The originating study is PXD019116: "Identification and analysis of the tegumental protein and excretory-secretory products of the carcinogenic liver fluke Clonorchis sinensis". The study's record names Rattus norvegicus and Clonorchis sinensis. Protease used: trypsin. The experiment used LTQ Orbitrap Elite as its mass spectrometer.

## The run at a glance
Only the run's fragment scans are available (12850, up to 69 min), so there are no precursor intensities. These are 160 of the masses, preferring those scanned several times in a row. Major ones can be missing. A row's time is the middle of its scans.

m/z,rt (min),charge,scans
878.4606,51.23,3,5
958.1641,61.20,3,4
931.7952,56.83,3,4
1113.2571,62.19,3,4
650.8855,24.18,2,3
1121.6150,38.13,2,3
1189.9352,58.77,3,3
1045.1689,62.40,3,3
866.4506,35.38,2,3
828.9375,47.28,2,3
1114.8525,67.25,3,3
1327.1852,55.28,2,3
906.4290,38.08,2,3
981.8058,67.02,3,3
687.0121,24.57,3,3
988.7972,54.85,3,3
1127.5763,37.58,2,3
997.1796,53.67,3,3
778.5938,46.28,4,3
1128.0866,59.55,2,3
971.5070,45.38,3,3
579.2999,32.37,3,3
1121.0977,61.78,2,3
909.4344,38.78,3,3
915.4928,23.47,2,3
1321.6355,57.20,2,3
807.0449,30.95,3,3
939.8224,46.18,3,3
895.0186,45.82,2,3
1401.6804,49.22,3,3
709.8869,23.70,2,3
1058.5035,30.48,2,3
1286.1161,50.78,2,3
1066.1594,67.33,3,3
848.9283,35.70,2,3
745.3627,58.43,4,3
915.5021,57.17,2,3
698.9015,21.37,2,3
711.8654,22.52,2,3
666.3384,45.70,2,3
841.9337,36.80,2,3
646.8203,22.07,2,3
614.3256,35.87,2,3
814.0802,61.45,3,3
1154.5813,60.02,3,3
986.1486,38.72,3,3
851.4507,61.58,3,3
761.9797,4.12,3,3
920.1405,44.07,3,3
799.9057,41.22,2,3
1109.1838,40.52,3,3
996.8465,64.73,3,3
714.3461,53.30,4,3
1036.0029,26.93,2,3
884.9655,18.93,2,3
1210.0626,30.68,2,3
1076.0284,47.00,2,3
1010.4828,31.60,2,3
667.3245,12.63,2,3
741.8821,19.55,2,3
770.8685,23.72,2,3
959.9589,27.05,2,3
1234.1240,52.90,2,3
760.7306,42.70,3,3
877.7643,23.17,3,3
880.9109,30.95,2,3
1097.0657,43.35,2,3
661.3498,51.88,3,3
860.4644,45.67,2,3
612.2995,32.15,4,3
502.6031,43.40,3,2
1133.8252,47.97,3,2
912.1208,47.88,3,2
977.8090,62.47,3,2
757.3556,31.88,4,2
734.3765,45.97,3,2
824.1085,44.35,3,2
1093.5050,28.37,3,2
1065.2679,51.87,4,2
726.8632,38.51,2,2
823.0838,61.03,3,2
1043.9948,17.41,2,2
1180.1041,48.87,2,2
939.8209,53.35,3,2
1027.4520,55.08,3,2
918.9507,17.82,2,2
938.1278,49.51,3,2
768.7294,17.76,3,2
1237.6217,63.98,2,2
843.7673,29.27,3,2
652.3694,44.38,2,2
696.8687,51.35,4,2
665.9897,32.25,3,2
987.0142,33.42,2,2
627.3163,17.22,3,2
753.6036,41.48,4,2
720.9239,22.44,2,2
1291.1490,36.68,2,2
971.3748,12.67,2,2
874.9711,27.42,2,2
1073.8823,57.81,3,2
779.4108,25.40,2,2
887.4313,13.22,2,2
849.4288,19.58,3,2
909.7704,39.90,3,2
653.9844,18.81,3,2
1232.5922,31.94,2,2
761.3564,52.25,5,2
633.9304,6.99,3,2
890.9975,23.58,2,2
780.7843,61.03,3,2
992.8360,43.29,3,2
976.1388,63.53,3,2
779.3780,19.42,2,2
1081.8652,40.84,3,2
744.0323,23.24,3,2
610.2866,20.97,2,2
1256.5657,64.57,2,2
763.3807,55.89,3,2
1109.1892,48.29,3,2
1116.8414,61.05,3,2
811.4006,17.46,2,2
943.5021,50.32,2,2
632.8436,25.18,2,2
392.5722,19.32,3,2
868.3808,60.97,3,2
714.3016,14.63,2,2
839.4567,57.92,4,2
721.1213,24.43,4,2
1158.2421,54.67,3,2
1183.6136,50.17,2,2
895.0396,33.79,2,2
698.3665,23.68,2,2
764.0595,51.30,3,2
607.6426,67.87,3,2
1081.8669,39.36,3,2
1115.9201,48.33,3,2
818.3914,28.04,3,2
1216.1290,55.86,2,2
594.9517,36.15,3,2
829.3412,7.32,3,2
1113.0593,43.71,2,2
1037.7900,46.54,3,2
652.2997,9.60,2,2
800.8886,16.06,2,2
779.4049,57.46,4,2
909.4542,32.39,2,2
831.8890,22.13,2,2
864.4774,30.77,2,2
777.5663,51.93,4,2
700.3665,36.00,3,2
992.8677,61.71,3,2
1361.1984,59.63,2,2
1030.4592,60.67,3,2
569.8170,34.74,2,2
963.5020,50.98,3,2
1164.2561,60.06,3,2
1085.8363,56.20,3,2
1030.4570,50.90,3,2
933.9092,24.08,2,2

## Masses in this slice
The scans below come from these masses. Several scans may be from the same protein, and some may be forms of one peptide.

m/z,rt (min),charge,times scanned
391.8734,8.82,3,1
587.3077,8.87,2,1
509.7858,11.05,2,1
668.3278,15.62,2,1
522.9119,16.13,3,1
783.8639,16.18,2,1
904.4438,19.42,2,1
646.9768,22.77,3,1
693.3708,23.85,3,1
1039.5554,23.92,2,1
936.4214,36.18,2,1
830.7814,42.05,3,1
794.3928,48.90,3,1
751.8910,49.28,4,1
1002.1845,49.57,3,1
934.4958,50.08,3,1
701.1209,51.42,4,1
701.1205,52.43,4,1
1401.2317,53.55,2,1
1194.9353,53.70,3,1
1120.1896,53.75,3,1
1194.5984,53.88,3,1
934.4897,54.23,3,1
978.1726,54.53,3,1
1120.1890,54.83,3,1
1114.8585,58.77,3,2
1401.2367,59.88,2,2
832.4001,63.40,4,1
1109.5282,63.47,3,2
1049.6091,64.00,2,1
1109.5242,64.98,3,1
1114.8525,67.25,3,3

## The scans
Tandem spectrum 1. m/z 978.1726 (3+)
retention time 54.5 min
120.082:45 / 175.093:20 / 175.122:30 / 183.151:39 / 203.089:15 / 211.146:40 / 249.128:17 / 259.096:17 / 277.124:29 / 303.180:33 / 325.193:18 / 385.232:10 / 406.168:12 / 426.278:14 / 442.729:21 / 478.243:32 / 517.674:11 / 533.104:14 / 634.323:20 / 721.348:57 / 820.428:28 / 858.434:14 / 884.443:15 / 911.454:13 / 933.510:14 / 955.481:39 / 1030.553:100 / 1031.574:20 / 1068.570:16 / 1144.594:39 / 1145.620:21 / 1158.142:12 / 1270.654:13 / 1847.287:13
Interpretation: MAPLSKDEVDALFEELNPLVSTTEQR (high)
From: Myoglobin (CSKR_112293, Q8T6J8)
Labelled peaks:
mz,ion
1030.553,y9+
721.348,y6+
120.082,immonium F
211.146,internal-PL
183.151,internal-PL-CO
1144.594,y10+
303.180,y2+
175.122,y1+
277.124,internal-FE
820.428,y7+
634.323,y5+
175.093,a2+
325.193,internal-LNP
259.096,internal-EE
249.128,internal-FE-CO
203.089,b2+
426.278,internal-PLSK
933.510,y8+
1270.654,b12+
406.168,internal-FEE

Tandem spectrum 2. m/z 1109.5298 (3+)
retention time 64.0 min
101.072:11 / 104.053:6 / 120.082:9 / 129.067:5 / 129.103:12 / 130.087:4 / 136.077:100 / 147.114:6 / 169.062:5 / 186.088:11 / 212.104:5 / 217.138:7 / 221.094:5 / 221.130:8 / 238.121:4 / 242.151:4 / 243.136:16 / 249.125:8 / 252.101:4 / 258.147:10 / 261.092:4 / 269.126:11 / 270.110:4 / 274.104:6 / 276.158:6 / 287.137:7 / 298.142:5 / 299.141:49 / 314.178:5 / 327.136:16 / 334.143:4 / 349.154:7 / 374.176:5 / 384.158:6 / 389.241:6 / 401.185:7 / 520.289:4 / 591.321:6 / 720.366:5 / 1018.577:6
Interpretation: YYGQTFADSILEMLQC(cam)ASDDGKLEAMLEK (high)
From: a variant or close relative of Myoglobin (CSKR_112293, Q8T6J8)
Labelled peaks:
mz,ion
136.077,immonium Y
299.141,a2+
327.136,b2+
243.136,internal-LE
129.103,y1-H2O+
101.072,immonium Q
186.088,internal-GQ
269.126,internal-GQT-H2O
258.147,y2-H2O+
120.082,immonium F
249.125,internal-TF
221.130,internal-TF-CO
287.137,internal-GQT
349.154,internal-YGQ
104.053,immonium M
384.158,b3+
147.114,y1+
591.321,y5+
274.104,internal-ADS
389.241,y3+
276.158,y2+
1018.577,y9+
720.366,y6+
374.176,internal-LEM
221.094,internal-YG
334.143,internal-FAD
130.087,y1-NH3+
520.289,y4+
242.151,internal-LQ
261.092,internal-EM

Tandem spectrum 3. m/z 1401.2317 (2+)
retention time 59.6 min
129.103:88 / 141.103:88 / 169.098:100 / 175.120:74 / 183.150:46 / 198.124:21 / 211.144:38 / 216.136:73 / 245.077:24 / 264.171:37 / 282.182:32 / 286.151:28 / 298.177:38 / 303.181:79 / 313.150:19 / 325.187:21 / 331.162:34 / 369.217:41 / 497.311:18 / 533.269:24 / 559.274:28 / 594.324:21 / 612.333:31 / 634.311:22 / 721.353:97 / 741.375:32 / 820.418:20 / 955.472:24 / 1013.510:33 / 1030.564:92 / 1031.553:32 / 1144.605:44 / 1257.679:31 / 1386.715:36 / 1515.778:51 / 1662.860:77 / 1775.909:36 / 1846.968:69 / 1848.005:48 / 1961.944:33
Compared with scan 1, this peptide measures about 131.05 Da lighter. Recurring here: that scan's y1+, y2+, y5+, y6+, y7+, y9+ and y10+.
Interpretation: APLSKDEVDALFEELNPLVSTTEQR (very high)
From: Myoglobin (CSKR_112293, Q8T6J8)
Labelled peaks:
mz,ion
169.098,b2+
721.353,y6+
1030.564,y9+
141.103,a2+
303.181,y2+
1662.860,y14+
175.120,y1+
216.136,internal-SK
1846.968,y16+
1515.778,y13+
183.150,internal-PL-CO
1144.605,y10+
369.217,b4+
298.177,internal-PLS
211.144,internal-PL
264.171,b3-H2O+
1386.715,y12+
1775.909,y15+
331.162,internal-SKD
1961.944,y17+
1013.510,y9-NH3+
282.182,b3+
741.375,b7+
612.333,b6+
1257.679,y11+
286.151,y2-NH3+
955.472,b9+
533.269,y4+
245.077,internal-DE
634.311,y5+
325.187,internal-LNP
594.324,b6-H2O+
198.124,internal-SK-H2O
820.418,y7+
313.150,internal-SKD-H2O
497.311,b5+

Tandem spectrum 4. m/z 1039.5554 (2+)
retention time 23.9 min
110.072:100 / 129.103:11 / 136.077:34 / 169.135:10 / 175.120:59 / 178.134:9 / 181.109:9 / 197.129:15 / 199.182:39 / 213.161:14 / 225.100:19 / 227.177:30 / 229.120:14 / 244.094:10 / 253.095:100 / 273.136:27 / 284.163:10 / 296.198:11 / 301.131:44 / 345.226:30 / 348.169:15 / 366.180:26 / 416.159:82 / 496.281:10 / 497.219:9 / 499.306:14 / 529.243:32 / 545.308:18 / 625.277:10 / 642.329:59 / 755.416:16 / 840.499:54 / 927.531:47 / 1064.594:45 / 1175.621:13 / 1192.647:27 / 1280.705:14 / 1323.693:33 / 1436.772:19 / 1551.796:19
Interpretation: LLYHDIMQHSPVVAEAVR (very high)
From: Cytochrome b-c1 complex subunit 7 (CSKR_203633, A0A8T1M037)
Labelled peaks:
mz,ion
253.095,internal-HD
110.072,immonium H
416.159,internal-YHD
642.329,b5+
175.120,y1+
840.499,y8+
927.531,y9+
1064.594,y10+
301.131,internal-YH
199.182,a2+
136.077,immonium Y
1323.693,y12+
529.243,internal-LYHD
345.226,y3+
227.177,b2+
1192.647,y11+
273.136,internal-YH-CO
366.180,internal-HDI
225.100,internal-HS
1436.772,y13+
1551.796,y14+
545.308,y5+
755.416,b6+
197.129,internal-PV
229.120,internal-DI
1175.621,y11-NH3+
296.198,internal-PVV
496.281,internal-PVVAE
169.135,internal-PV-CO
284.163,internal-SPV
497.219,internal-HDIM

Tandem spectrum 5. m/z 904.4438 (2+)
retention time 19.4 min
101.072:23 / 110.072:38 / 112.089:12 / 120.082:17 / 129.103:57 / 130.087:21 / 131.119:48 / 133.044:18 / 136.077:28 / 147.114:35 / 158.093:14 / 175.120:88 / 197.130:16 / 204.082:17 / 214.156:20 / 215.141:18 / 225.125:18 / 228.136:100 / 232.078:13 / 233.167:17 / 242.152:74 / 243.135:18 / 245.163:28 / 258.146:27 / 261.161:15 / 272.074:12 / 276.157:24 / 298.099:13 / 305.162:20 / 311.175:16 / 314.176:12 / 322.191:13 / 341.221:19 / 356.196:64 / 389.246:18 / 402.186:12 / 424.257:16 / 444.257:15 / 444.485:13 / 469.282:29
Against scan 2, this peptide measures about 1518.69 Da lighter. Recurring here: that scan's y1+, y2+ and y3+.
Interpretation: LQC(cam)ASDDGKLEAMLEK (moderate)
From: a variant or close relative of Myoglobin (CSKR_112293, Q8T6J8), if the peptide is right
Labelled peaks:
mz,ion
242.152,b2+
129.103,y1-H2O+
147.114,y1+
258.146,y2-H2O+
276.157,y2+
101.072,immonium Q
130.087,y1-NH3+
214.156,a2+
225.125,b2-NH3+
389.246,y3+
133.044,immonium C(cam)
402.186,b3+
314.176,internal-LEA

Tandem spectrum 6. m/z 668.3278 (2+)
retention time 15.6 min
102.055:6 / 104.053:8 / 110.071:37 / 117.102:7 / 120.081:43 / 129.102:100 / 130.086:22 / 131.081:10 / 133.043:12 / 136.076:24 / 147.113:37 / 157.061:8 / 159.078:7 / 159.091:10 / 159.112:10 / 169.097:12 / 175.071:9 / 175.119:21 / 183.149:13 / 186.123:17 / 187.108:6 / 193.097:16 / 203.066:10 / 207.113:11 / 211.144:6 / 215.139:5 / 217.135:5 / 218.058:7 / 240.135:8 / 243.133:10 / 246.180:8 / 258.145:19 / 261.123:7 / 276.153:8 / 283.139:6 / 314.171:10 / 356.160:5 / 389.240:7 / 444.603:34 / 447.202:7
Relative to scan 2, this peptide measures about 1990.93 Da lighter. Shared peaks include scan 2's y1+, y2+ and y3+.
Interpretation: SDDGKLEAMLEK (low)
From: a variant or close relative of Myoglobin (CSKR_112293, Q8T6J8), if the peptide is right
Labelled peaks:
mz,ion
129.102,y1-H2O+
147.113,y1+
130.086,y1-NH3+
258.145,y2-H2O+
203.066,b2+
175.071,a2+
104.053,immonium M
276.153,y2+
389.240,y3+
102.055,immonium E

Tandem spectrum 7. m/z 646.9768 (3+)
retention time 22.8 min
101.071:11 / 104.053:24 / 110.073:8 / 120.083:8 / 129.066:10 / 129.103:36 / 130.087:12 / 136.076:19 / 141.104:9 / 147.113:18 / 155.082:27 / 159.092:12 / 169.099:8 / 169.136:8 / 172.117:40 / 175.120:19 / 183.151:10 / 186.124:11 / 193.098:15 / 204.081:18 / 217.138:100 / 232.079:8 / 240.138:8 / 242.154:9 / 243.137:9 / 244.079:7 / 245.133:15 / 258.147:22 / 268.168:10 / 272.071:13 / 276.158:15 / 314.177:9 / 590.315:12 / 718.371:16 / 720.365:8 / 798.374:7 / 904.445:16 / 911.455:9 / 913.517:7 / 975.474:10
Relative to scan 2, the neutral mass is about 1387.66 Da lighter. Recurring here: that scan's y1+, y2+ and y6+.
Interpretation: MLQC(cam)ASDDGKLEAMLEK (high)
From: a variant or close relative of Myoglobin (CSKR_112293, Q8T6J8)
Labelled peaks:
mz,ion
217.138,a2+
129.103,y1-H2O+
104.053,immonium M
258.147,y2-H2O+
147.113,y1+
904.445,y16++
276.158,y2+
245.133,b2+
130.087,y1-NH3+
101.071,immonium Q
720.365,y6+

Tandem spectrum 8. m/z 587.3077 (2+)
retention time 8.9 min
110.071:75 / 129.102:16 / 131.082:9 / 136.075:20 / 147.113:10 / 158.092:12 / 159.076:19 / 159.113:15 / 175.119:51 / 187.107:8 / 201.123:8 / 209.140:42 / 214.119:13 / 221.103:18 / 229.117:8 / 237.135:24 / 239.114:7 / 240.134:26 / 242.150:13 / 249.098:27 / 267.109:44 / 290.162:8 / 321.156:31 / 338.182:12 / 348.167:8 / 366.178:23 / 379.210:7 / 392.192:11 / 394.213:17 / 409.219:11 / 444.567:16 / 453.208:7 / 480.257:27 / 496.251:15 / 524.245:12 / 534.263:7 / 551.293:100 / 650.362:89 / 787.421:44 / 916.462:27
Interpretation: ASVEHVAAAYR (very high)
From: Cytochrome b-c1 complex subunit 7 (CSKR_203633, A0A8T1M037)
Labelled peaks:
mz,ion
551.293,y5+
650.362,y6+
110.071,immonium H
175.119,y1+
787.421,y7+
267.109,internal-EH
209.140,internal-HV-CO
321.156,y2-NH3+
249.098,internal-EH-H2O
480.257,y4+
916.462,y8+
240.134,b3-H2O+
237.135,internal-HV
366.178,internal-VEH
136.075,immonium Y
159.076,b2+
394.213,y7++
159.113,internal-SV-CO
496.251,a5+
242.150,internal-VAA
214.119,internal-AAA
158.092,y1-NH3+
524.245,b5+
338.182,y2+
392.192,y3-NH3+
409.219,y3+
131.082,a2+
229.117,internal-VE
187.107,internal-SV
348.167,internal-VEH-H2O
201.123,internal-VE-CO
239.114,internal-EH-CO
453.208,internal-SVEH
379.210,internal-HVAA
534.263,y5-NH3+

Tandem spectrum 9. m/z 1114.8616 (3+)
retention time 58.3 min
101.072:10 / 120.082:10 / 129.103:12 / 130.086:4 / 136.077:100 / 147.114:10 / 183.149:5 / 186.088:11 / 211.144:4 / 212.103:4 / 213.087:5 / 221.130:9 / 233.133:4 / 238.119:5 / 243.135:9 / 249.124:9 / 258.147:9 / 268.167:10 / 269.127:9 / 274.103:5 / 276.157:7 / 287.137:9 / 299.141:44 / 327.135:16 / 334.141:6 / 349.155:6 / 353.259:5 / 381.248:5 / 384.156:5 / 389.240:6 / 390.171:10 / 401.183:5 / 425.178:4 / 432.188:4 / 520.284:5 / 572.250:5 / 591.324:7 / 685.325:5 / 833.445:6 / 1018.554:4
Relative to scan 2, this peptide measures about 16.00 Da heavier. Shared peaks include that scan's b2+, b3+, y1+, y2+, y3+, y4+, y5+ and y9+.
Interpretation: YYGQTFADSILEM(ox)LQC(cam)ASDDGKLEAMLEK (high)
From: a variant or close relative of Myoglobin (CSKR_112293, Q8T6J8)
Labelled peaks:
mz,ion
136.077,immonium Y
299.141,a2+
327.135,b2+
129.103,y1-H2O+
186.088,internal-GQ
120.082,immonium F
390.171,internal-LEM(ox)
147.114,y1+
101.072,immonium Q
258.147,y2-H2O+
243.135,internal-LE
269.127,internal-GQT-H2O
249.124,internal-TF
287.137,internal-GQT
221.130,internal-TF-CO
276.157,y2+
591.324,y5+
389.240,y3+
349.155,internal-YGQ
334.141,internal-FAD
833.445,y7+
520.284,y4+
384.156,b3+
274.103,internal-ADS
1018.554,y9+
130.086,y1-NH3+

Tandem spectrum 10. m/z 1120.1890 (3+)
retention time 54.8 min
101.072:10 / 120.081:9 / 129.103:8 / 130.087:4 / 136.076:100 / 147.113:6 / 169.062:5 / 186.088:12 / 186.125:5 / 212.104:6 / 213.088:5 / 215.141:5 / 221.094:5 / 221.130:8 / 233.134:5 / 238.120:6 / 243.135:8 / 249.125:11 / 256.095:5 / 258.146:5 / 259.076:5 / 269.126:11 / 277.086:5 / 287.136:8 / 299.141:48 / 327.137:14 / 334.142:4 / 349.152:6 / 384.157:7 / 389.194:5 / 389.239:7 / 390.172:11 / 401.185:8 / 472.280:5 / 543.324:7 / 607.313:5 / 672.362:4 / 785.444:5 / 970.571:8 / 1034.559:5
Compared with scan 9, this peptide measures about 15.98 Da heavier. Shared peaks include that scan's b2+, b3+, y1+ and y3+. Shifted by that mass: that scan's y5+ to 607.313, y9+ to 1034.559.
Interpretation: YYGQTFADSILEM(ox)LQC(cam)ASDDGKLEAM(ox)LEK (low)
From: a variant or close relative of Myoglobin (CSKR_112293, Q8T6J8), if the peptide is right
Labelled peaks:
mz,ion
136.076,immonium Y
299.141,a2+
327.137,b2+
186.088,internal-GQ
269.126,internal-GQT-H2O
390.172,internal-LEM(ox)
249.125,internal-TF
101.072,immonium Q
120.081,immonium F
129.103,y1-H2O+
243.135,internal-LE
221.130,internal-TF-CO
287.136,internal-GQT
384.157,b3+
389.239,y3+
349.152,internal-YGQ
147.113,y1+
785.444,y7-CH4SO+
607.313,y5+
215.141,internal-LE-CO
1034.559,y9+
277.086,internal-EM(ox)
258.146,y2-H2O+
472.280,y4-CH4SO+
221.094,internal-YG
186.125,internal-GK
259.076,internal-EM(ox)-H2O
334.142,internal-FAD
672.362,y6-CH4SO+
130.087,y1-NH3+

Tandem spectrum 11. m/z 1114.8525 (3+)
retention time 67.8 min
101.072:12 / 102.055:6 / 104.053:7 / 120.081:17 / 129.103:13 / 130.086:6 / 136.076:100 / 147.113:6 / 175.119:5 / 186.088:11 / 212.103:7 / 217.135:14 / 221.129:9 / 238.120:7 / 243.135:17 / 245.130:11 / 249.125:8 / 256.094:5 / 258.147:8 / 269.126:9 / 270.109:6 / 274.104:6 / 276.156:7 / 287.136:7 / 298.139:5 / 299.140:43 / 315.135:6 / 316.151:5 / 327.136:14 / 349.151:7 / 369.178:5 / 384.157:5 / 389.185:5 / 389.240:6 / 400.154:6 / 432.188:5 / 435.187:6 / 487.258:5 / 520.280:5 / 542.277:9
Same precursor as scan 9, but 10 min later. Shared peaks include that scan's b2+, b3+, y1+, y2+, y3+ and y4+.
Interpretation: YYGQTFADSILEM(ox)LQC(cam)ASDDGKLEAMLEK (low)
From: a variant or close relative of Myoglobin (CSKR_112293, Q8T6J8), if the peptide is right
Labelled peaks:
mz,ion
136.076,immonium Y
299.140,a2+
120.081,immonium F
243.135,internal-LE
327.136,b2+
129.103,y1-H2O+
101.072,immonium Q
186.088,internal-GQ
221.129,internal-TF-CO
269.126,internal-GQT-H2O
249.125,internal-TF
258.147,y2-H2O+
276.156,y2+
349.151,internal-YGQ
287.136,internal-GQT
104.053,immonium M
147.113,y1+
389.240,y3+
102.055,immonium E
435.187,internal-TFAD
274.104,internal-ADS
130.086,y1-NH3+
316.151,internal-DSI
520.280,y4+
298.139,internal-DSI-H2O
384.157,b3+
256.094,internal-ADS-H2O
389.185,internal-M(ox)LQ

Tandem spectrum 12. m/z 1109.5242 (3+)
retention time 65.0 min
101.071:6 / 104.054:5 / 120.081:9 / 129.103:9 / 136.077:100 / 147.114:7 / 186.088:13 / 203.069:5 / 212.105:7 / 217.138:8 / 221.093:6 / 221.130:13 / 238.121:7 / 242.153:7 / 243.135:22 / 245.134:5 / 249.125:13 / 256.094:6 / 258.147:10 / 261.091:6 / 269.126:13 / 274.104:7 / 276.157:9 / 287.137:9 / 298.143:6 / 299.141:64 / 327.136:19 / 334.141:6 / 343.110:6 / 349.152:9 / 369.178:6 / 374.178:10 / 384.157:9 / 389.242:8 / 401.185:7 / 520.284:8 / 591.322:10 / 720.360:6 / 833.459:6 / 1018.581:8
Same precursor as scan 2. Recurring here: scan 2's b2+, b3+, y1+, y2+, y3+, y4+, y5+ and y6+.
Interpretation: YYGQTFADSILEMLQC(cam)ASDDGKLEAMLEK (high)
From: a variant or close relative of Myoglobin (CSKR_112293, Q8T6J8)
Labelled peaks:
mz,ion
136.077,immonium Y
299.141,a2+
243.135,internal-LE
327.136,b2+
269.126,internal-GQT-H2O
221.130,internal-TF-CO
249.125,internal-TF
186.088,internal-GQ
591.322,y5+
374.178,internal-LEM
258.147,y2-H2O+
287.137,internal-GQT
384.157,b3+
276.157,y2+
349.152,internal-YGQ
129.103,y1-H2O+
120.081,immonium F
389.242,y3+
520.284,y4+
217.138,internal-ML-CO
242.153,internal-LQ
274.104,internal-ADS
147.114,y1+
221.093,internal-YG
334.141,internal-FAD
720.360,y6+
833.459,y7+
101.071,immonium Q
261.091,internal-EM
256.094,internal-ADS-H2O
203.069,internal-DS
104.054,immonium M
245.134,internal-ML

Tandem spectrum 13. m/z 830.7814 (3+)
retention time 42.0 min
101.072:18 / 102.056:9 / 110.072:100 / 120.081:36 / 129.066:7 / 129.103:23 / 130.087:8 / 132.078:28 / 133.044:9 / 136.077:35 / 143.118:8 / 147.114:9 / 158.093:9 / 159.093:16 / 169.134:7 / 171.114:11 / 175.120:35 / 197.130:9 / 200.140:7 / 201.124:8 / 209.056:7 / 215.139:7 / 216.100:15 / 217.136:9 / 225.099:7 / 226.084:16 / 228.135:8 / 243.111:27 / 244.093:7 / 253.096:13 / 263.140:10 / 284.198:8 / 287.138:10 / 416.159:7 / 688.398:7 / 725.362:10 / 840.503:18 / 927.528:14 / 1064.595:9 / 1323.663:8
Relative to scan 4, this peptide measures about 412.23 Da heavier. Shared peaks include that scan's y1+, y8+, y9+ and y10+.
Interpretation: NQLGLLYHDIMQHSPVVAEAVR (high)
From: Cytochrome b-c1 complex subunit 7 (CSKR_203633, A0A8T1M037)
Labelled peaks:
mz,ion
110.072,immonium H
175.120,y1+
136.077,immonium Y
243.111,b2+
101.072,immonium Q
840.503,y8+
226.084,b2-NH3+
927.528,y9+
253.096,internal-HD
171.114,internal-LG
102.056,immonium E
197.130,internal-PV
158.093,y1-NH3+
1064.595,y10+
284.198,internal-LGL
143.118,internal-LG-CO
225.099,b2-H2O+
169.134,internal-PV-CO
416.159,internal-YHD

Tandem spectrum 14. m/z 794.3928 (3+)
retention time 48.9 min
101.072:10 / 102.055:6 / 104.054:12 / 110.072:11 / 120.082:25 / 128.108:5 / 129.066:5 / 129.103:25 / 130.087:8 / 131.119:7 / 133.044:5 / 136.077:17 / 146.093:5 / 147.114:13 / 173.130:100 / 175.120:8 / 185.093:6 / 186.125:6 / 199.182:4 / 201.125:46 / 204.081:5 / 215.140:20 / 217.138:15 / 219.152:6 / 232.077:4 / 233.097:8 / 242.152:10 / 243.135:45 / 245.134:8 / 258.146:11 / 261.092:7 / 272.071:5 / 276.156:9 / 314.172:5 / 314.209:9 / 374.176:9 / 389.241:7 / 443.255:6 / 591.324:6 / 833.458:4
Against scan 12, the neutral mass is about 945.39 Da lighter. Shared peaks include that scan's y1+, y2+, y3+, y5+ and y7+.
Interpretation: SILEMLQC(cam)ASDDGKLEAMLEK (high)
From: a variant or close relative of Myoglobin (CSKR_112293, Q8T6J8)
Labelled peaks:
mz,ion
173.130,a2+
201.125,b2+
243.135,internal-LE
129.103,y1-H2O+
215.140,internal-LE-CO
217.138,internal-ML-CO
147.114,y1+
104.054,immonium M
258.146,y2-H2O+
242.152,internal-LQ
101.072,immonium Q
314.209,b3+
276.156,y2+
374.176,internal-LEM
233.097,internal-EM-CO
245.134,internal-ML
130.087,y1-NH3+
261.092,internal-EM
389.241,y3+
186.125,internal-GK
443.255,b4+
591.324,y5+
102.055,immonium E
133.044,immonium C(cam)
314.172,internal-LEA
204.081,internal-C(cam)A-CO
232.077,internal-C(cam)A
833.458,y7+

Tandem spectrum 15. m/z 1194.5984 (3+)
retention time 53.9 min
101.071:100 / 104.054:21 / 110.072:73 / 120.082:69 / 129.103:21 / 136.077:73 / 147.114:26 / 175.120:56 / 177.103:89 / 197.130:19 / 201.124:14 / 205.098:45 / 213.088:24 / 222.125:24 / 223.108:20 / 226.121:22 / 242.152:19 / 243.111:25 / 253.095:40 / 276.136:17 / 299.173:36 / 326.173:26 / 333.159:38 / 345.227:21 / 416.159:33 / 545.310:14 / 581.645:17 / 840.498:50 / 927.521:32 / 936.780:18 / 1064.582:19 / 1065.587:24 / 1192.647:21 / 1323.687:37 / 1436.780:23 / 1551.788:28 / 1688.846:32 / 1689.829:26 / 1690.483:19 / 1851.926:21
Against scan 13, the neutral mass is about 1091.45 Da heavier. Shared peaks include that scan's y1+, y8+, y9+ and y10+.
Interpretation: GFQMNTSYYNQLGLLYHDIMQHSPVVAEAVR (high)
From: Cytochrome b-c1 complex subunit 7 (CSKR_203633, A0A8T1M037)
Labelled peaks:
mz,ion
101.071,immonium Q
177.103,a2+
110.072,immonium H
136.077,immonium Y
120.082,immonium F
175.120,y1+
840.498,y8+
205.098,b2+
253.095,internal-HD
333.159,b3+
1323.687,y12+
299.173,internal-QLG
416.159,internal-YHD
927.521,y9+
1688.846,y15+
1551.788,y14+
243.111,internal-NQ
1065.587,y10+ 13C
1436.780,y13+
1192.647,y11+
1851.926,y16+
345.227,y3+
104.054,immonium M
197.130,internal-PV
1064.582,y10+
242.152,internal-QL
276.136,internal-FQ
545.310,y5+

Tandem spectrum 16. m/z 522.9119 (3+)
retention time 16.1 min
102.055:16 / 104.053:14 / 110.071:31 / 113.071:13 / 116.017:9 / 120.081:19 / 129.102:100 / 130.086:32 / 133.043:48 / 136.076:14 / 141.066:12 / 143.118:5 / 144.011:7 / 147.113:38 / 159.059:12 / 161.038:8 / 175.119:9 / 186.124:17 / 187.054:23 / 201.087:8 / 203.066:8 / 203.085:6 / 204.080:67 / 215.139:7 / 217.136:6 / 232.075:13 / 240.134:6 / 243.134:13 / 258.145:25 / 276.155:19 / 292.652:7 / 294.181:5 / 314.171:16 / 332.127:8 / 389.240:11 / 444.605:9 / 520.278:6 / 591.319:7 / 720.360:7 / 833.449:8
Relative to scan 7, the neutral mass is about 372.19 Da lighter. The peaks in common include scan 7's y1+, y2+ and y6+.
Interpretation: C(cam)ASDDGKLEAMLEK (very high)
From: a variant or close relative of Myoglobin (CSKR_112293, Q8T6J8)
Labelled peaks:
mz,ion
129.102,y1-H2O+
204.080,a2+
133.043,a1+
147.113,y1+
130.086,y1-NH3+
258.145,y2-H2O+
276.155,y2+
186.124,internal-GK
314.171,internal-LEA
102.055,immonium E
104.053,immonium M
243.134,internal-LE
232.075,b2+
389.240,y3+
203.066,internal-SD
201.087,internal-EA
332.127,internal-EAM
833.449,y7+
591.319,y5+
720.360,y6+
215.139,internal-LE-CO
520.278,y4+
203.085,internal-AM

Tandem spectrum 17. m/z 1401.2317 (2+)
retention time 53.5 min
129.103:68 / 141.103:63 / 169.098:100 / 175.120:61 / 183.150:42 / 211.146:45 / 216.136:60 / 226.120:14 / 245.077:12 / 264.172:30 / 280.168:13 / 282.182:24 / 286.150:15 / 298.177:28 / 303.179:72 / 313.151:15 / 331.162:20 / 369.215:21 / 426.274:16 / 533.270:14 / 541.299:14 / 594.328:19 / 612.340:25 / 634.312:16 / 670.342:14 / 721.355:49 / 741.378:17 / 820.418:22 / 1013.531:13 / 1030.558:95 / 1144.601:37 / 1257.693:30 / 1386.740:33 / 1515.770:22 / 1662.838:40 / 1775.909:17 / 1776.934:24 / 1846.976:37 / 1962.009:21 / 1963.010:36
The same precursor as scan 3, but 6 min earlier. The peaks in common include scan 3's y9+, y10+, y11+, y12+, y13+, y14+, y15+ and y16+.
Interpretation: APLSKDEVDALFEELNPLVSTTEQR (very high)
From: Myoglobin (CSKR_112293, Q8T6J8)
Labelled peaks:
mz,ion
169.098,b2+
1030.558,y9+
303.179,y2+
141.103,a2+
175.120,y1+
216.136,internal-SK
721.355,y6+
211.146,internal-PL
183.150,internal-PL-CO
1662.838,y14+
1846.976,y16+
1144.601,y10+
1963.010,y17+ 13C
1386.740,y12+
264.172,b3-H2O+
1257.693,y11+
298.177,internal-PLS
612.340,b6+
282.182,b3+
820.418,y7+
1515.770,y13+
369.215,b4+
1962.009,y17+
331.162,internal-SKD
594.328,b6-H2O+
741.378,b7+
1775.909,y15+
426.274,internal-PLSK
634.312,y5+
313.151,internal-SKD-H2O
286.150,y2-NH3+
670.342,internal-PLSKDE
533.270,y4+
541.299,internal-PLSKD
1013.531,y9-NH3+
280.168,internal-PLS-H2O
245.077,internal-DE

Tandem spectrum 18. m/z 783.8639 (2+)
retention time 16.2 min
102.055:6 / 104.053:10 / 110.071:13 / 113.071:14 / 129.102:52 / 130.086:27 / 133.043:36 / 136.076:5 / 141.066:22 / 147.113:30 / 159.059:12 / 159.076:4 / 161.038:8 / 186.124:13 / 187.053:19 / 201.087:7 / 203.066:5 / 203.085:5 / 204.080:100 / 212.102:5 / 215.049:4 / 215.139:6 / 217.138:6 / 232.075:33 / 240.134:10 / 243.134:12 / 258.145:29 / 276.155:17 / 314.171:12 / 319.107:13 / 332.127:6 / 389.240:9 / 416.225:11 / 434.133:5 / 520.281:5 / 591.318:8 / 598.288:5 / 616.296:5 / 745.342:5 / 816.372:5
Same neutral mass as scan 16, in a different charge state and at about the same time. Shared peaks include that scan's b2+, y1+, y2+, y3+, y4+ and y5+.
Interpretation: C(cam)ASDDGKLEAMLEK (very high)
From: a variant or close relative of Myoglobin (CSKR_112293, Q8T6J8)
Labelled peaks:
mz,ion
204.080,a2+
129.102,y1-H2O+
133.043,a1+
232.075,b2+
147.113,y1+
258.145,y2-H2O+
130.086,y1-NH3+
141.066,internal-AS-H2O
276.155,y2+
186.124,internal-GK
319.107,b3+
314.171,internal-LEA
243.134,internal-LE
104.053,immonium M
389.240,y3+
591.318,y5+
201.087,internal-EA
332.127,internal-EAM
102.055,immonium E
215.139,internal-LE-CO
203.085,internal-AM
616.296,y11-NH3++
203.066,internal-SD
434.133,b4+
520.281,y4+
159.076,internal-AS

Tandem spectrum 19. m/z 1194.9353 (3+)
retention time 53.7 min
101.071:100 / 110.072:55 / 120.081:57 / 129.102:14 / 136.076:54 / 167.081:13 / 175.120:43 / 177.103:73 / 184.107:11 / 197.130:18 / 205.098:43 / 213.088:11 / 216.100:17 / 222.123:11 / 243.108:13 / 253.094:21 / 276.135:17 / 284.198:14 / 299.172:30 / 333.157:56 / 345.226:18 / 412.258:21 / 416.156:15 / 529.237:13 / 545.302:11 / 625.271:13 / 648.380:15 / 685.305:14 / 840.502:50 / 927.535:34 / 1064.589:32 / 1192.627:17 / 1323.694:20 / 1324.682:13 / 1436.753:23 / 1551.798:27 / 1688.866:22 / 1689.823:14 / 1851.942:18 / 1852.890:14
Interpretation: GFQMNTSYYNQLGLLYHDIMQHSPVVAEAVR via the M+1 peak (low); else GFQMN(deam)TSYYNQLGLLYHDIMQHSPVVAEAVR (very low); else GFQMNTSYYN(deam)QLGLLYHDIMQHSPVVAEAVR (very low)
From: Cytochrome b-c1 complex subunit 7 (CSKR_203633, A0A8T1M037)
Labelled peaks under the best match:
mz,ion
101.071,immonium Q
177.103,a2+
120.081,immonium F
333.157,b3+
110.072,immonium H
136.076,immonium Y
840.502,y8+
205.098,b2+
175.120,y1+
927.535,y9+
1064.589,y10+
299.172,internal-QLG
1551.798,y14+
1436.753,y13+
1688.866,y15+
253.094,internal-HD
412.258,internal-QLGL
1323.694,y12+
1851.942,y16+
345.226,y3+
197.130,internal-PV
216.100,internal-NT
276.135,internal-FQ
416.156,internal-YHD
284.198,internal-LGL
243.108,internal-NQ
545.302,y5+

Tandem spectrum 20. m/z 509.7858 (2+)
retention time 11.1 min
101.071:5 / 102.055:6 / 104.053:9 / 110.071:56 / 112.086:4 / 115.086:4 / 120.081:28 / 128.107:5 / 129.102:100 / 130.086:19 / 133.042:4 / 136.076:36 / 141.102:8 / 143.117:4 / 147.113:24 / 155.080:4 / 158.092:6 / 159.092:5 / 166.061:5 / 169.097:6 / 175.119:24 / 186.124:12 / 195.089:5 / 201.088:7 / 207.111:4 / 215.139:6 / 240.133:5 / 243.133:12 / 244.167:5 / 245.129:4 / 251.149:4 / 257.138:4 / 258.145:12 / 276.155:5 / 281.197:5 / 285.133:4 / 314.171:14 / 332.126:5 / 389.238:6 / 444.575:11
Against scan 18, the neutral mass is about 548.16 Da lighter. The peaks in common include that scan's y1+, y2+ and y3+.
Interpretation: GKLEAMLEK (very high)
From: a variant or close relative of Myoglobin (CSKR_112293, Q8T6J8)
Labelled peaks:
mz,ion
129.102,y1-H2O+
147.113,y1+
130.086,y1-NH3+
258.145,y2-H2O+
186.124,b2+
104.053,immonium M
102.055,immonium E
389.238,y3+
169.097,b2-NH3+
276.155,y2+
281.197,b3-H2O+

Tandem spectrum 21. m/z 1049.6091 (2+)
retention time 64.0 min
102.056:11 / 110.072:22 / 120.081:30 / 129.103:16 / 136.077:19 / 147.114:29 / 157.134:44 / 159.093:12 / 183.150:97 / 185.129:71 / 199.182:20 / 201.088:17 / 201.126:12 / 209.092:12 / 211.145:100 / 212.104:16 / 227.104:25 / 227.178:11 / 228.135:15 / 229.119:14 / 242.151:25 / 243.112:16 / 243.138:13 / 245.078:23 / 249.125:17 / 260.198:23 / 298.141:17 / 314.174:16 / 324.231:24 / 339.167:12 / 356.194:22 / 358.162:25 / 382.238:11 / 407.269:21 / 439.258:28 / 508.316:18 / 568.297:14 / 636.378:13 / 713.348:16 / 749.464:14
Interpretation: LAEPLIDELQNLLQTFLK (high)
From: NEDD8-activating enzyme E1 catalytic subunit (CLF_101977, H2KPH1)
Labelled peaks:
mz,ion
185.129,b2+
157.134,a2+
120.081,immonium F
147.114,y1+
439.258,internal-PLID
358.162,internal-IDE
324.231,internal-PLI
260.198,y2+
356.194,internal-LQN
407.269,y3+
508.316,y4+
298.141,internal-AEP
129.103,y1-H2O+
314.174,b3+
749.464,y6+
636.378,y5+
102.056,immonium E

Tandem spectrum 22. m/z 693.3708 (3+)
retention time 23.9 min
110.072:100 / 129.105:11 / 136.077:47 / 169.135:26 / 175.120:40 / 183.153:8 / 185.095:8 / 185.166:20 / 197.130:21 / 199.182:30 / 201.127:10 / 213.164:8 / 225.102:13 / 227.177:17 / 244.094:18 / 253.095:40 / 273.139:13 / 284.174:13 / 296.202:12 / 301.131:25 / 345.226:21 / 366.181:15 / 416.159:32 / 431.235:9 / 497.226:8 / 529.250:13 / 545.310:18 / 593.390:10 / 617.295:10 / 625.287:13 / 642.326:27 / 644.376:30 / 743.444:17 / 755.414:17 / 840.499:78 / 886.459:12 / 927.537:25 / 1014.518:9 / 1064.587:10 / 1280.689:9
Same neutral mass as scan 4, in a different charge state and at about the same time. Shared peaks include scan 4's b5+, b6+, y1+, y3+, y5+, y8+, y9+ and y10+.
Interpretation: LLYHDIMQHSPVVAEAVR (very high)
From: Cytochrome b-c1 complex subunit 7 (CSKR_203633, A0A8T1M037)
Labelled peaks:
mz,ion
110.072,immonium H
840.499,y8+
136.077,immonium Y
175.120,y1+
253.095,internal-HD
416.159,internal-YHD
644.376,y6+
199.182,a2+
642.326,b5+
169.135,internal-PV-CO
927.537,y9+
301.131,internal-YH
197.130,internal-PV
345.226,y3+
545.310,y5+
227.177,b2+
743.444,y7+
755.414,b6+
366.181,internal-HDI
886.459,b7+
1064.587,y10+
1014.518,b8+
185.095,internal-SP

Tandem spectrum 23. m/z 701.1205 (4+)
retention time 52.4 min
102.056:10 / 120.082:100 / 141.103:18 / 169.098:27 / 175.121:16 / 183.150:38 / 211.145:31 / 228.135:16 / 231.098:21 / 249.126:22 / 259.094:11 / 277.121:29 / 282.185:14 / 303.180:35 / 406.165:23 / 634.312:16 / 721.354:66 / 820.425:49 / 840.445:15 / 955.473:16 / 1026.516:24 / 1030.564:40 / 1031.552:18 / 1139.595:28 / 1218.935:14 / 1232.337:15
Same neutral mass as scan 3, in a different charge state, but 7 min earlier. The peaks in common include that scan's b3+, b9+, y1+, y2+, y5+, y6+, y7+ and y9+.
Interpretation: APLSKDEVDALFEELNPLVSTTEQR (very high)
From: Myoglobin (CSKR_112293, Q8T6J8)
Labelled peaks:
mz,ion
120.082,immonium F
721.354,y6+
820.425,y7+
1030.564,y9+
183.150,internal-PL-CO
303.180,y2+
211.145,internal-PL
277.121,internal-FE
1139.595,b11+
169.098,b2+
1026.516,b10+
406.165,internal-FEE
249.126,internal-FE-CO
231.098,internal-TE
141.103,a2+
175.121,y1+
228.135,internal-LN
634.312,y5+
955.473,b9+
840.445,b8+
282.185,b3+
259.094,internal-EE
102.056,immonium E

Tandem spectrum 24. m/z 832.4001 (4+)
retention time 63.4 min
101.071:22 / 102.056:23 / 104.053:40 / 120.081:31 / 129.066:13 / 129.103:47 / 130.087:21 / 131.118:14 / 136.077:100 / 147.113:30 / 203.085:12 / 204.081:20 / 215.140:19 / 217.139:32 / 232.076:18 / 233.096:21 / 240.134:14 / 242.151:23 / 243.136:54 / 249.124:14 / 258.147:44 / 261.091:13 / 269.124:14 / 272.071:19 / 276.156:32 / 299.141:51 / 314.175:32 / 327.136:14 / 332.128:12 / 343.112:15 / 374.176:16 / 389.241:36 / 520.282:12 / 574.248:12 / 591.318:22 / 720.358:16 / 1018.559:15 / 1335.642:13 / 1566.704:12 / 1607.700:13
The same neutral mass as scan 2, at another charge. The peaks in common include scan 2's b2+, y1+, y2+, y3+, y4+, y5+, y6+ and y9+.
Interpretation: YYGQTFADSILEMLQC(cam)ASDDGKLEAMLEK (high)
From: a variant or close relative of Myoglobin (CSKR_112293, Q8T6J8)
Labelled peaks:
mz,ion
136.077,immonium Y
243.136,internal-LE
299.141,a2+
129.103,y1-H2O+
258.147,y2-H2O+
104.053,immonium M
389.241,y3+
276.156,y2+
120.081,immonium F
147.113,y1+
242.151,internal-LQ
102.056,immonium E
591.318,y5+
101.071,immonium Q
233.096,internal-EM-CO
130.087,y1-NH3+
204.081,internal-C(cam)A-CO
215.140,internal-LE-CO
232.076,internal-C(cam)A
374.176,internal-LEM
720.358,y6+
1018.559,y9+
249.124,internal-TF
327.136,b2+
1335.642,y12+
261.091,internal-EM
1566.704,y14+
520.282,y4+
332.128,internal-EAM
203.085,internal-AM

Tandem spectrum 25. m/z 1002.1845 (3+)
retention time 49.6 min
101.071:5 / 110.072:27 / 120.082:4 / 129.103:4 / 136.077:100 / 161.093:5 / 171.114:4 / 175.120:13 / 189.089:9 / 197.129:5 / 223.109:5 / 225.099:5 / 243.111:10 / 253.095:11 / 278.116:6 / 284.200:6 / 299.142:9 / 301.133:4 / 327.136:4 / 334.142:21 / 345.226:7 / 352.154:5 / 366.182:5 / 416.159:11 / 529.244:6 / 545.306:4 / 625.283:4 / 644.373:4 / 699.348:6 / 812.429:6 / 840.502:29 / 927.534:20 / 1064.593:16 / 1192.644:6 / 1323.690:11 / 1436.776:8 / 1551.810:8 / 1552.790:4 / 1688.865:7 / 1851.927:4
Against scan 13, this peptide measures about 514.21 Da heavier. Recurring here: scan 13's y1+, y8+, y9+ and y10+.
Interpretation: TSYYNQLGLLYHDIMQHSPVVAEAVR (very high)
From: Cytochrome b-c1 complex subunit 7 (CSKR_203633, A0A8T1M037)
Labelled peaks:
mz,ion
136.077,immonium Y
840.502,y8+
110.072,immonium H
334.142,b3-H2O+
927.534,y9+
1064.593,y10+
175.120,y1+
1323.690,y12+
253.095,internal-HD
416.159,internal-YHD
243.111,internal-NQ
189.089,b2+
299.142,internal-YY-CO
1436.776,y13+
1551.810,y14+
345.226,y3+
1688.865,y15+
1192.644,y11+
529.244,internal-LYHD
284.200,internal-LGL
278.116,internal-YN
352.154,b3+
161.093,a2+
366.182,internal-HDI
197.129,internal-PV
101.071,immonium Q
225.099,internal-HS
327.136,internal-YY
301.133,internal-YH
171.114,internal-LG
1851.927,y16+
545.306,y5+
644.373,y6+

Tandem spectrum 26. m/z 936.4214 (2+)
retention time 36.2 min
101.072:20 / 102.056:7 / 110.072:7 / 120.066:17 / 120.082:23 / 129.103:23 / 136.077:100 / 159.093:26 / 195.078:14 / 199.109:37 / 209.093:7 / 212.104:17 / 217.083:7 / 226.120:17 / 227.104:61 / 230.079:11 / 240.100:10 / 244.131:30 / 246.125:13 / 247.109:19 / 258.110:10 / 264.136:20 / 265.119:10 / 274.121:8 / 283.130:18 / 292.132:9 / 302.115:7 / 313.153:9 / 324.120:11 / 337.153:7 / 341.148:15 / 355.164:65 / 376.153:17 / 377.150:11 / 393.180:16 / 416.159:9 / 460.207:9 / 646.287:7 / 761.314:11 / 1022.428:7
Interpretation: DKSEWDNFVNPEQYT (very high)
From: Cytochrome b-c1 complex subunit 7 (CSKR_203633, A0A8T1M037)
Labelled peaks:
mz,ion
136.077,immonium Y
355.164,internal-PEQ
227.104,b2-NH3+
244.131,b2+
159.093,immonium W
120.082,immonium F
101.072,immonium Q
264.136,internal-QY-CO
283.130,y2+
120.066,y1+
212.104,internal-NP
226.120,b2-H2O+
393.180,y3-H2O+
341.148,internal-NPE
761.314,b6+
377.150,internal-DNF
230.079,internal-DN
258.110,internal-EQ
240.100,internal-EQ-H2O
265.119,y2-H2O+
416.159,internal-WDN
460.207,b4+
313.153,b3-H2O+
292.132,internal-QY
274.121,internal-WD-CO
646.287,b5+
302.115,internal-WD
337.153,internal-PEQ-H2O
217.083,internal-SE
1022.428,b8+
102.056,y1-H2O+

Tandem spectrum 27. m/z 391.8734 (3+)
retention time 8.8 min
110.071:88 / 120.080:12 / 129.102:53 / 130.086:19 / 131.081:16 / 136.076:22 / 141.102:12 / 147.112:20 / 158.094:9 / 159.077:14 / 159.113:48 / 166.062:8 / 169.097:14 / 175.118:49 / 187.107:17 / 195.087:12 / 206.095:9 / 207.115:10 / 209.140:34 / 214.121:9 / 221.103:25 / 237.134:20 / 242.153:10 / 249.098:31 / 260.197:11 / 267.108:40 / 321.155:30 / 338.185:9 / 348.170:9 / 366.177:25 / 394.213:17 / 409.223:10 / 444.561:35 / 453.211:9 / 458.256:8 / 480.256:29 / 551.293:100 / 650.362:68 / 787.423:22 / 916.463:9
Same neutral mass as scan 8, at another charge and at about the same time. Shared peaks include that scan's y2+, y3+, y4+, y5+, y6+, y7+, y7++ and y8+.
Interpretation: ASVEHVAAAYR (very high)
From: Cytochrome b-c1 complex subunit 7 (CSKR_203633, A0A8T1M037)
Labelled peaks:
mz,ion
551.293,y5+
110.071,immonium H
650.362,y6+
175.118,y1+
159.113,internal-SV-CO
267.108,internal-EH
209.140,internal-HV-CO
249.098,internal-EH-H2O
321.155,y2-NH3+
480.256,y4+
366.177,internal-VEH
787.423,y7+
136.076,immonium Y
237.134,internal-HV
394.213,y7++
187.107,internal-SV
131.081,a2+
169.097,internal-SV-H2O
159.077,b2+
409.223,y3+
214.121,internal-AAA
338.185,y2+
453.211,internal-SVEH
916.463,y8+
158.094,y1-NH3+

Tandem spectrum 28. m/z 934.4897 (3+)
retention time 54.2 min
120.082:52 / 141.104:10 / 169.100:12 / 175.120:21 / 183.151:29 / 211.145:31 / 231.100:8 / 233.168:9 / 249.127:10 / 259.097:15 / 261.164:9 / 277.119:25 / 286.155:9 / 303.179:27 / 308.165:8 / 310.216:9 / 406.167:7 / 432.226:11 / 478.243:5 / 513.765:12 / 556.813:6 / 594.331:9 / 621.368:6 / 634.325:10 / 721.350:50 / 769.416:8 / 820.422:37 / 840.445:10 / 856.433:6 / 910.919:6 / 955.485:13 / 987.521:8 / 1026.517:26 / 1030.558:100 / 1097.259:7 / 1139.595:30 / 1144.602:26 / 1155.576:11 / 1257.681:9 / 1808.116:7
The same neutral mass as scan 3, in a different charge state, but 5 min earlier. Shared peaks include scan 3's y1+, y2+, y5+, y6+, y7+, y9+, y10+ and y11+.
Interpretation: APLSKDEVDALFEELNPLVSTTEQR (very high)
From: Myoglobin (CSKR_112293, Q8T6J8)
Labelled peaks:
mz,ion
1030.558,y9+
120.082,immonium F
721.350,y6+
820.422,y7+
211.145,internal-PL
1139.595,b11+
183.151,internal-PL-CO
303.179,y2+
1026.517,b10+
1144.602,y10+
277.119,internal-FE
175.120,y1+
955.485,b9+
169.100,b2+
513.765,b10++
432.226,y3+
249.127,internal-FE-CO
141.104,a2+
634.325,y5+
840.445,b8+
310.216,internal-PLV
286.155,y2-NH3+
1257.681,y11+
594.331,b6-H2O+
231.100,internal-TE
406.167,internal-FEE
478.243,b9++

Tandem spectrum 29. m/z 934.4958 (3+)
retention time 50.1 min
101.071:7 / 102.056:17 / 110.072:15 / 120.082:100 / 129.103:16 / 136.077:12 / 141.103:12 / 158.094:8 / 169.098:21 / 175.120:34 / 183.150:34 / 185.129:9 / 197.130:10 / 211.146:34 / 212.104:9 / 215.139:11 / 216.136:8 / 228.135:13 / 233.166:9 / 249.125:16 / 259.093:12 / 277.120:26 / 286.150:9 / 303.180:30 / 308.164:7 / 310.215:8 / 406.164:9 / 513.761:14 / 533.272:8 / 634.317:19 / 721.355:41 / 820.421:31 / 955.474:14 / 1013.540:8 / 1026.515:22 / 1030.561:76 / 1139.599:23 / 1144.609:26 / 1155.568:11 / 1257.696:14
The same neutral mass as scan 23, at another charge, but 2 min earlier. The peaks in common include scan 23's b10+, b11+, y1+, y2+, y5+, y6+, y7+ and y9+.
Interpretation: APLSKDEVDALFEELNPLVSTTEQR (very high)
From: Myoglobin (CSKR_112293, Q8T6J8)
Labelled peaks:
mz,ion
120.082,immonium F
1030.561,y9+
721.355,y6+
183.150,internal-PL-CO
211.146,internal-PL
175.120,y1+
820.421,y7+
303.180,y2+
277.120,internal-FE
1144.609,y10+
1139.599,b11+
1026.515,b10+
169.098,b2+
634.317,y5+
102.056,immonium E
249.125,internal-FE-CO
513.761,b10++
955.474,b9+
1257.696,y11+
228.135,internal-LN
259.093,internal-EE
141.103,a2+
212.104,internal-NP
406.164,internal-FEE
185.129,internal-AL
286.150,y2-NH3+
216.136,internal-SK
158.094,y1-NH3+
533.272,y4+
310.215,internal-PLV
1013.540,y9-NH3+
101.071,immonium Q

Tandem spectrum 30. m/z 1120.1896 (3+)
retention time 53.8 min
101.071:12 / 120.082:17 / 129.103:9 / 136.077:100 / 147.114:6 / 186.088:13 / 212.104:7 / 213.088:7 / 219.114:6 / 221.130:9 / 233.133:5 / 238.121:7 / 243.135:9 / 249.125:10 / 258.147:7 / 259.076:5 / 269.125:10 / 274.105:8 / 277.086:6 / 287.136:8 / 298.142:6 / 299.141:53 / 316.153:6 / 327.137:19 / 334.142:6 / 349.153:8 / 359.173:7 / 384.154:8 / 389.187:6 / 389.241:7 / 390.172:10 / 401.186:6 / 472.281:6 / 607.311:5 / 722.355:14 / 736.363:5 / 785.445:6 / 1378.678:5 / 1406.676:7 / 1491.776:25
Compared with scan 9, the neutral mass is about 15.98 Da heavier. Recurring here: scan 9's b2+, b3+, y1+ and y3+. Moved by the same mass: that scan's y5+ to 607.311.
Interpretation: YYGQTFADSILEM(ox)LQC(cam)ASDDGKLEAM(ox)LEK (low)
From: a variant or close relative of Myoglobin (CSKR_112293, Q8T6J8), if the peptide is right
Labelled peaks:
mz,ion
136.077,immonium Y
299.141,a2+
327.137,b2+
120.082,immonium F
186.088,internal-GQ
101.071,immonium Q
269.125,internal-GQT-H2O
390.172,internal-LEM(ox)
249.125,internal-TF
129.103,y1-H2O+
221.130,internal-TF-CO
243.135,internal-LE
349.153,internal-YGQ
287.136,internal-GQT
274.105,internal-ADS
384.154,b3+
258.147,y2-H2O+
389.241,y3+
334.142,internal-FAD
277.086,internal-EM(ox)
298.142,internal-DSI-H2O
316.153,internal-DSI
147.114,y1+
472.281,y4-CH4SO+
389.187,internal-M(ox)LQ
785.445,y7-CH4SO+
219.114,internal-FA
607.311,y5+
259.076,internal-EM(ox)-H2O
736.363,y6+

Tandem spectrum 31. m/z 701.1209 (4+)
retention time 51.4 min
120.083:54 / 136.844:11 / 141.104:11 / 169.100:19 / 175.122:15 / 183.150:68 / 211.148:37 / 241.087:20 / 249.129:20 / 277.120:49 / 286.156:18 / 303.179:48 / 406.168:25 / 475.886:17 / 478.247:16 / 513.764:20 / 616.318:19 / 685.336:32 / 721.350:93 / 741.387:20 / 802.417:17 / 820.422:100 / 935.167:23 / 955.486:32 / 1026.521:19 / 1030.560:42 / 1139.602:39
Same precursor as scan 23. The peaks in common include that scan's b9+, b10+, b11+, y1+, y2+, y6+, y7+ and y9+.
Interpretation: APLSKDEVDALFEELNPLVSTTEQR (high)
From: Myoglobin (CSKR_112293, Q8T6J8)
Labelled peaks:
mz,ion
820.422,y7+
721.350,y6+
183.150,internal-PL-CO
120.083,immonium F
277.120,internal-FE
303.179,y2+
1030.560,y9+
1139.602,b11+
211.148,internal-PL
955.486,b9+
406.168,internal-FEE
513.764,b10++
741.387,b7+
1026.521,b10+
169.100,b2+
616.318,y5-H2O+
286.156,y2-NH3+
802.417,y7-H2O+
478.247,b9++
175.122,y1+
141.104,a2+

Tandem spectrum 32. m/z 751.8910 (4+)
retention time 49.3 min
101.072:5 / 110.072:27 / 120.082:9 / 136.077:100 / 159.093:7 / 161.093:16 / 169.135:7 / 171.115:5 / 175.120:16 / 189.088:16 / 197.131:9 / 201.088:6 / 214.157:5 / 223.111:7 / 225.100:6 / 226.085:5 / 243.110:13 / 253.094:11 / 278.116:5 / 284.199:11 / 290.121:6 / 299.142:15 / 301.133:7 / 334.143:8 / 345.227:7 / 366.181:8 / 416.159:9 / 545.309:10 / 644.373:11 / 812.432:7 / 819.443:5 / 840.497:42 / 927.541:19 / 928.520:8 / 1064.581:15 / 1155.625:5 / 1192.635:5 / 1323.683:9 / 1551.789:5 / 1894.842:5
Same neutral mass as scan 25, at another charge and at about the same time. The peaks in common include scan 25's y5+, y6+, y8+, y9+, y10+, y11+, y12+ and y14+.
Interpretation: TSYYNQLGLLYHDIMQHSPVVAEAVR (high)
From: Cytochrome b-c1 complex subunit 7 (CSKR_203633, A0A8T1M037)
Labelled peaks:
mz,ion
136.077,immonium Y
840.497,y8+
110.072,immonium H
927.541,y9+
161.093,a2+
175.120,y1+
189.088,b2+
1064.581,y10+
243.110,internal-NQ
644.373,y6+
253.094,internal-HD
284.199,internal-LGL
545.309,y5+
1323.683,y12+
416.159,internal-YHD
334.143,b3-H2O+
366.181,internal-HDI
301.133,internal-YH
345.227,y3+
225.100,internal-HS
201.088,internal-AE
1192.635,y11+
101.072,immonium Q
171.115,internal-LG
278.116,internal-YN
1551.789,y14+

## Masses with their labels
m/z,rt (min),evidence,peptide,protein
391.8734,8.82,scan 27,ASVEHVAAAYR,Cytochrome b-c1 complex subunit 7 (A0A8T1M037)
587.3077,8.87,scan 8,ASVEHVAAAYR,Cytochrome b-c1 complex subunit 7 (A0A8T1M037)
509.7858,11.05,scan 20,GKLEAMLEK,a variant or close relative of Myoglobin (Q8T6J8)
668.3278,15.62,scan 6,SDDGKLEAMLEK (uncertain),"a variant or close relative of Myoglobin (Q8T6J8), if the peptide is right"
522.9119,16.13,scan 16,C(cam)ASDDGKLEAMLEK,a variant or close relative of Myoglobin (Q8T6J8)
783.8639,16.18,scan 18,C(cam)ASDDGKLEAMLEK,a variant or close relative of Myoglobin (Q8T6J8)
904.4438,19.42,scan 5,LQC(cam)ASDDGKLEAMLEK (uncertain),"a variant or close relative of Myoglobin (Q8T6J8), if the peptide is right"
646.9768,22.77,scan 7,MLQC(cam)ASDDGKLEAMLEK,a variant or close relative of Myoglobin (Q8T6J8)
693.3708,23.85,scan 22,LLYHDIMQHSPVVAEAVR,Cytochrome b-c1 complex subunit 7 (A0A8T1M037)
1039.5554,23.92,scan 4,LLYHDIMQHSPVVAEAVR,Cytochrome b-c1 complex subunit 7 (A0A8T1M037)
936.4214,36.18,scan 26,DKSEWDNFVNPEQYT,Cytochrome b-c1 complex subunit 7 (A0A8T1M037)
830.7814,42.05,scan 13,NQLGLLYHDIMQHSPVVAEAVR,Cytochrome b-c1 complex subunit 7 (A0A8T1M037)
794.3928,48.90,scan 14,SILEMLQC(cam)ASDDGKLEAMLEK,a variant or close relative of Myoglobin (Q8T6J8)
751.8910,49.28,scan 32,TSYYNQLGLLYHDIMQHSPVVAEAVR,Cytochrome b-c1 complex subunit 7 (A0A8T1M037)
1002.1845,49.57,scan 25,TSYYNQLGLLYHDIMQHSPVVAEAVR,Cytochrome b-c1 complex subunit 7 (A0A8T1M037)
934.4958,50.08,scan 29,APLSKDEVDALFEELNPLVSTTEQR,Myoglobin (Q8T6J8)
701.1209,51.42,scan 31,APLSKDEVDALFEELNPLVSTTEQR,Myoglobin (Q8T6J8)
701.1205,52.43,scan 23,APLSKDEVDALFEELNPLVSTTEQR,Myoglobin (Q8T6J8)
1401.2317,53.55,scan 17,APLSKDEVDALFEELNPLVSTTEQR,Myoglobin (Q8T6J8)
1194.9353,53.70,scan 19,GFQMNTSYYNQLGLLYHDIMQHSPVVAEAVR via the M+1 peak (uncertain),Cytochrome b-c1 complex subunit 7 (A0A8T1M037)
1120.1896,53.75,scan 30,YYGQTFADSILEM(ox)LQC(cam)ASDDGKLEAM(ox)LEK (uncertain),"a variant or close relative of Myoglobin (Q8T6J8), if the peptide is right"
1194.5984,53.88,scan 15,GFQMNTSYYNQLGLLYHDIMQHSPVVAEAVR,Cytochrome b-c1 complex subunit 7 (A0A8T1M037)
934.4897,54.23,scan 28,APLSKDEVDALFEELNPLVSTTEQR,Myoglobin (Q8T6J8)
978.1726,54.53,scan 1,MAPLSKDEVDALFEELNPLVSTTEQR,Myoglobin (Q8T6J8)
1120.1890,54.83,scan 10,YYGQTFADSILEM(ox)LQC(cam)ASDDGKLEAM(ox)LEK (uncertain),"a variant or close relative of Myoglobin (Q8T6J8), if the peptide is right"
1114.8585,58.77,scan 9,YYGQTFADSILEM(ox)LQC(cam)ASDDGKLEAMLEK,a variant or close relative of Myoglobin (Q8T6J8)
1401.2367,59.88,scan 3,APLSKDEVDALFEELNPLVSTTEQR,Myoglobin (Q8T6J8)
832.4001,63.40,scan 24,YYGQTFADSILEMLQC(cam)ASDDGKLEAMLEK,a variant or close relative of Myoglobin (Q8T6J8)
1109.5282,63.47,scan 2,YYGQTFADSILEMLQC(cam)ASDDGKLEAMLEK,a variant or close relative of Myoglobin (Q8T6J8)
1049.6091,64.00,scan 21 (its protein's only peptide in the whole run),LAEPLIDELQNLLQTFLK,NEDD8-activating enzyme E1 catalytic subunit (H2KPH1) (rests on one peptide)
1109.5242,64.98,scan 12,YYGQTFADSILEMLQC(cam)ASDDGKLEAMLEK,a variant or close relative of Myoglobin (Q8T6J8)
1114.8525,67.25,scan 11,YYGQTFADSILEM(ox)LQC(cam)ASDDGKLEAMLEK (uncertain),"a variant or close relative of Myoglobin (Q8T6J8), if the peptide is right"

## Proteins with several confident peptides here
- Scans 1, 2, 3, 7, 9, 12, 14, 16, 17, 18, 20, 23, 24, 28, 29 and 31: 7 peptides of Myoglobin (CSKR_112293, Q8T6J8) or of its close relatives. Scans 5, 6, 10, 11 and 30 may belong here too.
- Scans 4, 8, 13, 15, 19, 22, 25, 26, 27 and 32: 6 peptides of Cytochrome b-c1 complex subunit 7 (CSKR_203633, A0A8T1M037). These scans cover residues 6-16, 31-61 and 116-130 of its 130 residues.